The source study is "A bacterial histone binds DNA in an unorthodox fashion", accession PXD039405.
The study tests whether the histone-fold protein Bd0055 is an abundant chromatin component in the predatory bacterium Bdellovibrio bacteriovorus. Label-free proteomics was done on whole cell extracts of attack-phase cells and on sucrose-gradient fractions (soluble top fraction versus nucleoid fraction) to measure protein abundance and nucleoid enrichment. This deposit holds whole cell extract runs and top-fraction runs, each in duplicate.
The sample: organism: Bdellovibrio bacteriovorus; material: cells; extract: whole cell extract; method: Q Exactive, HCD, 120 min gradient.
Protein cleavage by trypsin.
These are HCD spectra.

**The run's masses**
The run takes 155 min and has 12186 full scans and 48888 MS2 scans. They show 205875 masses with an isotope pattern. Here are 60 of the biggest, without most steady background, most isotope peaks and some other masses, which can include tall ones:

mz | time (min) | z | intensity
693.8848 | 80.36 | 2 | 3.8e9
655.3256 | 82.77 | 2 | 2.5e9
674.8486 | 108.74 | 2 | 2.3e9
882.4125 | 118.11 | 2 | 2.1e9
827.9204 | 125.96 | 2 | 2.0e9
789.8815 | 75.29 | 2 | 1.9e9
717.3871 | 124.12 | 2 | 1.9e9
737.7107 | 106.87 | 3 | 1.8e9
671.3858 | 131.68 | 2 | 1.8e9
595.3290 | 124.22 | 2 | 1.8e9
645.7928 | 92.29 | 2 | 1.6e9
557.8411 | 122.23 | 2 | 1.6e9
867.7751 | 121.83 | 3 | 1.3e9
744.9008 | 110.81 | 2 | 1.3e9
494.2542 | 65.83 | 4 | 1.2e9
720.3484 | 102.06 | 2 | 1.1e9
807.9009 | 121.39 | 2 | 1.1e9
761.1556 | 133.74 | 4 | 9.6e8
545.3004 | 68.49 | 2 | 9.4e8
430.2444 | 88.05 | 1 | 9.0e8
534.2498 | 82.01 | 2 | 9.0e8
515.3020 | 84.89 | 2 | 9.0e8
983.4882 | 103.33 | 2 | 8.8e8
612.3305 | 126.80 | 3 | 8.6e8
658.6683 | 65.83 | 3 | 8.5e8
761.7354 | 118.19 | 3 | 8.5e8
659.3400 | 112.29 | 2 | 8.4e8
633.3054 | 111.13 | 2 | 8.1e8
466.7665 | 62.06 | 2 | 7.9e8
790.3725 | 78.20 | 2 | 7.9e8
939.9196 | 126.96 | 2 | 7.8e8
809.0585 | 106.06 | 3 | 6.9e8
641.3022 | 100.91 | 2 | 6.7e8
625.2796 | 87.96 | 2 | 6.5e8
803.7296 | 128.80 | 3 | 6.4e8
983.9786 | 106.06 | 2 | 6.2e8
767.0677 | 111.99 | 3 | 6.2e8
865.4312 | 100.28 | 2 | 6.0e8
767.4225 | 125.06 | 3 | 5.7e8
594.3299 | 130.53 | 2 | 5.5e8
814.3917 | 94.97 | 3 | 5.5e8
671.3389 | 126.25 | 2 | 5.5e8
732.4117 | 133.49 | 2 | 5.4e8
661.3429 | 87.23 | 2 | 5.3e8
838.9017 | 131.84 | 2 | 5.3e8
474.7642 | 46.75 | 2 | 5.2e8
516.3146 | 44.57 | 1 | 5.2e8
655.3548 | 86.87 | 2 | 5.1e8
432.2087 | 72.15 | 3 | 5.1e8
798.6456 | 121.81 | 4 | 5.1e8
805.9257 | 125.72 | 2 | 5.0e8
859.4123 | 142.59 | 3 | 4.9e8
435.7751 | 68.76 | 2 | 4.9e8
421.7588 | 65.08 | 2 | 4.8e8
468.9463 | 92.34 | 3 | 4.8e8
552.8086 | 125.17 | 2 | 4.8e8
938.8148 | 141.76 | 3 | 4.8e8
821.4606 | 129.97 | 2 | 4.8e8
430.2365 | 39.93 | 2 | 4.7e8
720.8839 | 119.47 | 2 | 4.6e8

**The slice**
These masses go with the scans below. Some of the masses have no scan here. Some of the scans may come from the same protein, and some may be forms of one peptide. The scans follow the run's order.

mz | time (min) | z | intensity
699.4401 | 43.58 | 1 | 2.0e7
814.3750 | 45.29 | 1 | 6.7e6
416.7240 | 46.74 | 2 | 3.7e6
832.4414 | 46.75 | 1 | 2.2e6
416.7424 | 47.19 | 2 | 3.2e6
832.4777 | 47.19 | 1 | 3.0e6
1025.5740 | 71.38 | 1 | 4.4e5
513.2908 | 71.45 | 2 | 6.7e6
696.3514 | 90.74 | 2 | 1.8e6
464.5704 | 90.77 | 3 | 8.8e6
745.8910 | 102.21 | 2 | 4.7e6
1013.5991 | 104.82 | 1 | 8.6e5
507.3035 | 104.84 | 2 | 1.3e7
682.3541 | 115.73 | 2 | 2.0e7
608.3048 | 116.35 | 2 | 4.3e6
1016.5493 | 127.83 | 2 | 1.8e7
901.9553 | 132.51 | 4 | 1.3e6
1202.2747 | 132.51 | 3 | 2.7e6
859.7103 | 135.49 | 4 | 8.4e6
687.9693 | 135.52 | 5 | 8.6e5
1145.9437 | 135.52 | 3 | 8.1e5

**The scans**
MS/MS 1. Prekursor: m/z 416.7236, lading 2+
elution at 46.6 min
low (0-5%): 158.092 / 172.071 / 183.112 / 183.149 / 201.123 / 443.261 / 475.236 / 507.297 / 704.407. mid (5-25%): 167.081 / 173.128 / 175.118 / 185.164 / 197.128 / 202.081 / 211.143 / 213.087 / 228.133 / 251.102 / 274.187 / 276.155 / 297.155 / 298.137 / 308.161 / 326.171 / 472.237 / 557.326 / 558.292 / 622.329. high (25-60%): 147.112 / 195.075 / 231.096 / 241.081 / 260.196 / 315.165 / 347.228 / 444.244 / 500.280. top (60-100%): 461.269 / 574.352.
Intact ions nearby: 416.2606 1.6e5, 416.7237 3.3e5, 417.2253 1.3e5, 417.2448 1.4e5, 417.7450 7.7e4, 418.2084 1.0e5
Identified fragments:
mz,ion
147.112,y1
173.128,internal SL-CO
183.112,internal SL-H2O
201.123,internal SL
202.081,internal NS
228.133,internal IN
231.096,a2
241.081,b2-H2O
260.196,y2
297.155,internal INS-H2O
315.165,internal INS
347.228,y3
443.261,y4-H2O
444.244,y4-NH3
461.269,y4
557.326,y5-NH3
574.352,y5
Peptide matches:
1. EEINSLK | 99%
Protein: Elongation factor G 1 (fusA1, Q6MJ13)

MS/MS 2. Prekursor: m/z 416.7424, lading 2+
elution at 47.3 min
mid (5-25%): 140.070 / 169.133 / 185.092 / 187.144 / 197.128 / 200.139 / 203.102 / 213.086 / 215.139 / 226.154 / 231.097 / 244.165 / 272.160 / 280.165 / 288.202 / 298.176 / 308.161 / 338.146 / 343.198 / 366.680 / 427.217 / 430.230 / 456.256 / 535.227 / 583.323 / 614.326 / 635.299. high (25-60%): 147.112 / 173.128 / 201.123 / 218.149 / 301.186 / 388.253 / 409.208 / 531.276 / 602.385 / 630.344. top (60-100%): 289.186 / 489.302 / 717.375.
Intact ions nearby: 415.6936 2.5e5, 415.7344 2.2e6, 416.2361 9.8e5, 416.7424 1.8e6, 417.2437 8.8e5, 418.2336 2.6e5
Identified fragments:
mz,ion
147.112,y1
187.144,internal TI-CO
197.128,internal TI-H2O
200.139,y2-H2O
201.123,y2-NH3
203.102,a2
213.086,b2-H2O
215.139,internal TI
218.149,y2
231.097,b2
272.160,y3-NH3
289.186,y3
343.198,internal TVAA
388.253,y4
427.217,b4-H2O
489.302,y5
602.385,y6
Peptide matches:
1. ETITVAAK | 99%
Protein: Elongation factor G 1 (fusA1, Q6MJ13)
Probably mixed in: ISVTEGPK (2+, m/z 415.73): y2 244.165, y3 301.186, y4 430.230, y5 531.276, y6 630.344, y7 717.375

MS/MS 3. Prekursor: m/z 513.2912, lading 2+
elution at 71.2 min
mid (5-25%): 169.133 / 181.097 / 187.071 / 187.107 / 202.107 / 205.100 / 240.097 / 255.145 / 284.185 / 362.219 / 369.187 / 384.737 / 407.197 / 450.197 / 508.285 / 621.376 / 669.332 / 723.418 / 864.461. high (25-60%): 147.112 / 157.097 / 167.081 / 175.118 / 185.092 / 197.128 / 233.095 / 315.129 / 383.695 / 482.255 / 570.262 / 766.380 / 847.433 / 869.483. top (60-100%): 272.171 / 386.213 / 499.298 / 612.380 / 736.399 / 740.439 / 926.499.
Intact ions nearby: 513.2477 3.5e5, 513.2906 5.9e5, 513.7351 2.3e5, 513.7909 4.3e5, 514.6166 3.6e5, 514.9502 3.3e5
Identified fragments:
mz,ion
157.097,b2
175.118,y1
187.071,internal GE
255.145,y2-NH3
272.171,y2
315.129,internal GEQ
369.187,y3-NH3
386.213,y3
499.298,y4
612.380,y5
723.418,y6-NH3
736.399,b7-H2O
740.439,y6
869.483,y7
926.499,y8
Peptide matches:
1. VGEQLLNPR | 99%
Protein: Elongation factor G 1 (fusA1, Q6MJ13)

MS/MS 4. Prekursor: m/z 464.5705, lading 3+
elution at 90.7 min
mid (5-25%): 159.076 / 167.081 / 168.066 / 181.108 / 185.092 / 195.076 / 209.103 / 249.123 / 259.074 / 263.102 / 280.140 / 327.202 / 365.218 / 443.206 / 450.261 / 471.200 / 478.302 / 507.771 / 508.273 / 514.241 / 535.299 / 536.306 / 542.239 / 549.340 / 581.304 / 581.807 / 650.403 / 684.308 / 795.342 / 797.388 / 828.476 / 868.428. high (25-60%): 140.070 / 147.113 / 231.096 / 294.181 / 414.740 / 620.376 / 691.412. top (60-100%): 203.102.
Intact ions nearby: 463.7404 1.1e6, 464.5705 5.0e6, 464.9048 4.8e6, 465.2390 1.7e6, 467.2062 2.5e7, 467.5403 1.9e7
Identified fragments:
mz,ion
147.113,y1
181.108,internal AH-CO
203.102,a2
209.103,internal AH
231.096,b2
263.102,internal FD
280.140,internal AHA
294.181,y2
327.202,internal AAAL
365.218,y3
414.740,y8(2+)
450.261,y9(2+)
471.200,internal FDAH
478.302,y4
507.771,y10(2+)
508.273,y10(2+)+i
514.241,b10(2+)
549.340,y5
581.304,y11(2+)
581.807,y11(2+)+i
620.376,y6
691.412,y7
828.476,y8
Peptide matches:
1. TEFDAHAAALAFK | 99%
Protein: Elongation factor G 1 (fusA1, Q6MJ13)

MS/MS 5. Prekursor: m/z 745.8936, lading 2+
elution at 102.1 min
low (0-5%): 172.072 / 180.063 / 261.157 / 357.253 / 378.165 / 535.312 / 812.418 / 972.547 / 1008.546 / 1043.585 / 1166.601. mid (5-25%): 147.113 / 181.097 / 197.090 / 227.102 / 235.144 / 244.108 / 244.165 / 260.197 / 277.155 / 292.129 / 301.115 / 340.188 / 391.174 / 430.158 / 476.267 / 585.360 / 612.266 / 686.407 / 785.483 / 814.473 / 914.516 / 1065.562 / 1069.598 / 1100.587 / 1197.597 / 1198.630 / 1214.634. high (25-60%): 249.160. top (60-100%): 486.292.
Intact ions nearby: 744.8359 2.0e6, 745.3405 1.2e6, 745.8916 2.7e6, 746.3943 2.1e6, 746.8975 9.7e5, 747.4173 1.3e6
Identified fragments:
mz,ion
147.113,y1
172.072,internal NG
227.102,internal PE
249.160,a2
260.197,y2
277.155,b2
301.115,internal NGE
340.188,internal PEL
430.158,internal NGEE
486.292,y4
585.360,y5
686.407,y6
785.483,y7
914.516,y8
1100.587,y10
1197.597,y11-NH3
1214.634,y11
Peptide matches:
1. YLNGEEVTVPELK | 99%
Protein: Elongation factor G 1 (fusA1, Q6MJ13)

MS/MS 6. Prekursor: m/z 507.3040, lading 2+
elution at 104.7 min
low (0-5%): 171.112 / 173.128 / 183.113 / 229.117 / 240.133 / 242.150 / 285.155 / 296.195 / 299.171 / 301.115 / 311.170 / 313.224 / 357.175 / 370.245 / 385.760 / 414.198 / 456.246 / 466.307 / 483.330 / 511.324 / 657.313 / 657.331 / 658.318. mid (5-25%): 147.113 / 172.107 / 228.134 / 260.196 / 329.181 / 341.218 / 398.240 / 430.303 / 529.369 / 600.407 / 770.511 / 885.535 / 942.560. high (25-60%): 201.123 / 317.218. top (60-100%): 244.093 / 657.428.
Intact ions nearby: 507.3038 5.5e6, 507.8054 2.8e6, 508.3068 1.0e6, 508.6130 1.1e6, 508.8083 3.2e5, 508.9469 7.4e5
Identified fragments:
mz,ion
147.113,y1
171.112,internal IG
201.123,internal DI-CO
228.134,internal GAV
229.117,internal DI
242.150,internal IGA
244.093,b3
260.196,y2
317.218,y3
329.181,a4
341.218,internal IGAV
357.175,b4
385.760,y8(2+)
414.198,b5
430.303,y4
529.369,y5
600.407,y6
657.428,y7
770.511,y8
885.535,y9
942.560,y10
Peptide matches:
1. AGDIGAVIGLK | 99%
Protein: Elongation factor G 1 (fusA1, Q6MJ13)

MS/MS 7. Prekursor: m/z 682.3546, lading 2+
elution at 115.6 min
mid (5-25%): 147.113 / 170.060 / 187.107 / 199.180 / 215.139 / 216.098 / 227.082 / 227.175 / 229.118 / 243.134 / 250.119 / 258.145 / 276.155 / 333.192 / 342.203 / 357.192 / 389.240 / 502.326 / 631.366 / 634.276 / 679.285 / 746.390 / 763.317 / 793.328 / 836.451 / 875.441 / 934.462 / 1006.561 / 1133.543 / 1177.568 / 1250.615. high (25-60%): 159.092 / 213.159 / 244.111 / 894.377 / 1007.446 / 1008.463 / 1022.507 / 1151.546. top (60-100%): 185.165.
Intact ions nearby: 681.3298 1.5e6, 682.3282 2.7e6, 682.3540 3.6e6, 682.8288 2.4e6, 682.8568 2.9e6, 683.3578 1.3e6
Identified fragments:
mz,ion
147.113,y1
185.165,a2
199.180,internal LL-CO
213.159,b2
215.139,internal EL-CO
227.175,internal LL
229.118,internal VE
243.134,internal EL
258.145,y2-H2O
276.155,y2
342.203,b3
389.240,y3
502.326,y4
631.366,y5
746.390,y6
875.441,y7
1022.507,y8
1133.543,y9-H2O
1151.546,y9
1250.615,y10
Peptide matches:
1. IVEFEDELLEK | 99%
Protein: Elongation factor G 1 (fusA1, Q6MJ13)

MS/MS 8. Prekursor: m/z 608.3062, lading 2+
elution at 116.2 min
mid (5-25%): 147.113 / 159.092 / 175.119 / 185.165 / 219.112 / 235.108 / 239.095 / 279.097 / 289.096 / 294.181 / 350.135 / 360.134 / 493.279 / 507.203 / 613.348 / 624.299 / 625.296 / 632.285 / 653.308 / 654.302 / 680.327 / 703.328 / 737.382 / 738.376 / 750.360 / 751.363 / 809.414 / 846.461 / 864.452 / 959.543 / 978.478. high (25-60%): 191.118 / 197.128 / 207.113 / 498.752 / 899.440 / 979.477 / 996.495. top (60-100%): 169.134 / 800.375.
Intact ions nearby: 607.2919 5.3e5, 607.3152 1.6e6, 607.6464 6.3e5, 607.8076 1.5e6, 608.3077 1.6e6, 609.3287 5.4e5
Identified fragments:
mz,ion
147.113,y1
169.134,internal PV-CO
191.118,a2
197.128,internal PV
219.112,b2
289.096,internal C(+57.02)GA
294.181,y2
360.134,internal C(+57.02)GAA
493.279,y5
498.752,y9(2+)
632.285,internal PVFC(+57.02)GA
653.308,y6
800.375,y7
899.440,y8
979.477,y9-NH3
996.495,y9
Peptide matches:
1. AFPVFC(+57.02)GAAFK isolated at M+1 | 99%
Protein: Elongation factor G 1 (fusA1, Q6MJ13)

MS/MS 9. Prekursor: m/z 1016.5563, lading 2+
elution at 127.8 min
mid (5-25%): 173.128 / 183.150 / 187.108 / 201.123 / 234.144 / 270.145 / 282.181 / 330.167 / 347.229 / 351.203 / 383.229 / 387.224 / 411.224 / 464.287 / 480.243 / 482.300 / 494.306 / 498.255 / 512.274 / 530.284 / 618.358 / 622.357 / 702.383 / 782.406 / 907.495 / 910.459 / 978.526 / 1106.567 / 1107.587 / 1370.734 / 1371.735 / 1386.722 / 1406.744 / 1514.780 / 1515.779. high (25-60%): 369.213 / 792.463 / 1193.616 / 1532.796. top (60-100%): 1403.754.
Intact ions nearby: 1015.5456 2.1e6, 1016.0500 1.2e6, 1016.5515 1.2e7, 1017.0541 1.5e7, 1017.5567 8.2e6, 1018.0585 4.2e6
Identified fragments:
mz,ion
173.128,internal SL-CO
187.108,b2
201.123,internal SL
234.144,y2
282.181,b3-H2O
330.167,internal SIE
347.229,y3
369.213,b4-H2O
387.224,b4
482.300,b5-H2O
622.357,y5
702.383,y13(2+)
792.463,y7
907.495,y8
978.526,y9
1193.616,y11
1386.722,y13-NH3
1403.754,y13
1514.780,y14-H2O
1515.779,y14-NH3
1532.796,y14
Peptide matches:
1. VSLSIEPISQADGIQFISK | 99%
Protein: Elongation factor G 1 (fusA1, Q6MJ13)

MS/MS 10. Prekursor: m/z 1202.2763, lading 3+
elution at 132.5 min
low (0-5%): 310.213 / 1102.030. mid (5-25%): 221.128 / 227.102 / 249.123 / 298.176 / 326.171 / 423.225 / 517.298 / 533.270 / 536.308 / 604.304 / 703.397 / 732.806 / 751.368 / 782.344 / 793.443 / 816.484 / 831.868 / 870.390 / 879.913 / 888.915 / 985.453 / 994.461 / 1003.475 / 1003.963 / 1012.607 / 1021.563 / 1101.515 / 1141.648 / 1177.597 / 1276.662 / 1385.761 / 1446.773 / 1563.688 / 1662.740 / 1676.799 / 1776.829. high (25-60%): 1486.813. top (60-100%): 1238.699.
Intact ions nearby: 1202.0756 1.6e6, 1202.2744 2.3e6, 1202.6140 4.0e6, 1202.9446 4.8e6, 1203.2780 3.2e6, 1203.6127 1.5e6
Identified fragments:
mz,ion
221.128,a2
227.102,internal PE
249.123,b2
310.213,internal PVI
326.171,internal EPV
423.225,internal PEPV
517.298,y5
536.308,internal PEPVI
703.397,y7
732.806,b14(2+)
782.344,b15(2+)
816.484,y8
831.868,b16(2+)
994.461,b19-H2O(2+)
1003.475,b19(2+)
1012.607,y10
1021.563,y19(2+)
1101.515,b21-H2O(2+)
1141.648,y11
1238.699,y12
1385.761,y13
1486.813,y14
1563.688,b15
1662.740,b16
Peptide matches:
1. FTGTGDTLC(+57.02)ESSHAVVLETITFPEPVISVAVEAK | 90%
Protein: Elongation factor G 1 (fusA1, Q6MJ13)

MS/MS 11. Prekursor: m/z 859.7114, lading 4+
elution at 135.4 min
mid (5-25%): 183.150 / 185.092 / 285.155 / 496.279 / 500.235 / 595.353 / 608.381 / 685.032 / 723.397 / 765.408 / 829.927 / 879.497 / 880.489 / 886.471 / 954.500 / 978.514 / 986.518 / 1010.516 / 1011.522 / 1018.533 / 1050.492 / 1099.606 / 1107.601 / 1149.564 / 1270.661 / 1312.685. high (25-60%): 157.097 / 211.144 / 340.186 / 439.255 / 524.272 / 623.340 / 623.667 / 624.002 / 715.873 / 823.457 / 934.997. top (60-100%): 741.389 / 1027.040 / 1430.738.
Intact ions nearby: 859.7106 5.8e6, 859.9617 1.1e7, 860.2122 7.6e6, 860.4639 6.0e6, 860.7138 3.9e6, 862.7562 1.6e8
Identified fragments:
mz,ion
157.097,b2
183.150,internal PL-CO
185.092,internal PS
211.144,internal PL
285.155,b3
340.186,internal PLE
439.255,internal PLLD
496.279,internal PLLDG
524.272,internal PSPLE
608.381,b6
623.340,internal PSPLEV
623.667,y17(3+)
624.002,y17(3+)+i
685.032,y19(3+)
715.873,y13(2+)
723.397,b7
741.389,y6
765.408,y14(2+)
829.927,y15(2+)
879.497,b9
886.471,y16(2+)
934.997,y17(2+)
978.514,y18(2+)
1018.533,y19-NH3(2+)
1027.040,y19(2+)
1050.492,y9
1107.601,b11
1149.564,y10
1270.661,b12
1430.738,y13
Peptide matches:
1. GVQPLLDGVIDYLPSPLEVPAIVGHDPERPDK | 99%
Protein: Elongation factor G 1 (fusA1, Q6MJ13)

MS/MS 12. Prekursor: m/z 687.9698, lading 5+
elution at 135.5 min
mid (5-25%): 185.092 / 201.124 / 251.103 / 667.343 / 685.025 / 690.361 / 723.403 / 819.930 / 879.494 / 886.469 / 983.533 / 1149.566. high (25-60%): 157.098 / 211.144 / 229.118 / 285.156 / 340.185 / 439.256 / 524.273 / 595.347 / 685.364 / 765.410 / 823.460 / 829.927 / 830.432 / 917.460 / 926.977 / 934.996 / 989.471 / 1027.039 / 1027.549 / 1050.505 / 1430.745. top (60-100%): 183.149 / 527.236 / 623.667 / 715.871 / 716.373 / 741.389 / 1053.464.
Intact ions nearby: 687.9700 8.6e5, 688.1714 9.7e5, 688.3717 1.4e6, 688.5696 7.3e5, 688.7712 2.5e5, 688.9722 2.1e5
Same neutral mass as scan 11, in a different charge state and at about the same time. The peaks in common include scan 11's y13(2+), y14(2+), y15(2+), y16(2+), y17(2+), y17(3+), y19(2+) and y19(3+).
Identified fragments:
mz,ion
157.098,b2
183.149,internal PL-CO
185.092,internal PS
201.124,internal LD-CO
211.144,internal PL
229.118,internal LD
285.156,b3
340.185,internal PLE
439.256,internal PLLD
524.273,internal PSPLE
595.347,internal PLLDGV
623.667,y17(3+)
667.343,y12(2+)
685.025,y19(3+)
685.364,y19(3+)+i
715.871,y13(2+)
716.373,y13(2+)+i
723.403,b7
741.389,y6
765.410,y14(2+)
829.927,y15(2+)
830.432,y15(2+)+i
879.494,b9
886.469,y16(2+)
934.996,y17(2+)
1027.039,y19(2+)
1027.549,y19(2+)+i
1050.505,y9
1149.566,y10
1430.745,y13
Peptide matches:
1. GVQPLLDGVIDYLPSPLEVPAIVGHDPERPDK | 90%
Protein: Elongation factor G 1 (fusA1, Q6MJ13)

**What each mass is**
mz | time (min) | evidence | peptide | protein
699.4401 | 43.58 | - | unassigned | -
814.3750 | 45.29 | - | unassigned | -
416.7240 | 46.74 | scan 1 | EEINSLK | fusA1
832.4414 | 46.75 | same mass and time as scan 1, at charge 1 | EEINSLK | fusA1
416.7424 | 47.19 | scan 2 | ETITVAAK | fusA1
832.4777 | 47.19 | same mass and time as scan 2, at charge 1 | ETITVAAK | fusA1
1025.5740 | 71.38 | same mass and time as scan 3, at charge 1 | VGEQLLNPR | fusA1
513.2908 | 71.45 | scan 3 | VGEQLLNPR | fusA1
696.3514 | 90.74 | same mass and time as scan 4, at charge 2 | TEFDAHAAALAFK | fusA1
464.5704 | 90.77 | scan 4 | TEFDAHAAALAFK | fusA1
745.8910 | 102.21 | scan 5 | YLNGEEVTVPELK | fusA1
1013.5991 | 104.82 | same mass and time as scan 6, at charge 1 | AGDIGAVIGLK | fusA1
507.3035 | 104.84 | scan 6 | AGDIGAVIGLK | fusA1
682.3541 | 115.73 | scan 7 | IVEFEDELLEK | fusA1
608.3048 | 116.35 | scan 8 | AFPVFC(+57.02)GAAFK isolated at M+1 | fusA1
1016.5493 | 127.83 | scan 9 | VSLSIEPISQADGIQFISK | fusA1
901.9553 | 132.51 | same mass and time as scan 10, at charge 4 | FTGTGDTLC(+57.02)ESSHAVVLETITFPEPVISVAVEAK | fusA1
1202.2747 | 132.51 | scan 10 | FTGTGDTLC(+57.02)ESSHAVVLETITFPEPVISVAVEAK | fusA1
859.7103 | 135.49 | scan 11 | GVQPLLDGVIDYLPSPLEVPAIVGHDPERPDK | fusA1
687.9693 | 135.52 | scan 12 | GVQPLLDGVIDYLPSPLEVPAIVGHDPERPDK | fusA1
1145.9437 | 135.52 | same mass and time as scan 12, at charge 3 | GVQPLLDGVIDYLPSPLEVPAIVGHDPERPDK | fusA1

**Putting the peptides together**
- Scans 1, 2, 3, 4, 5, 6, 7, 8, 9, 10, 11 and 12: 11 peptides of Elongation factor G 1 (fusA1, Q6MJ13). These scans cover residues 224-247, 259-269, 272-303, 309-321, 343-351, 370-421, 490-497 and 515-533 of its 701 residues.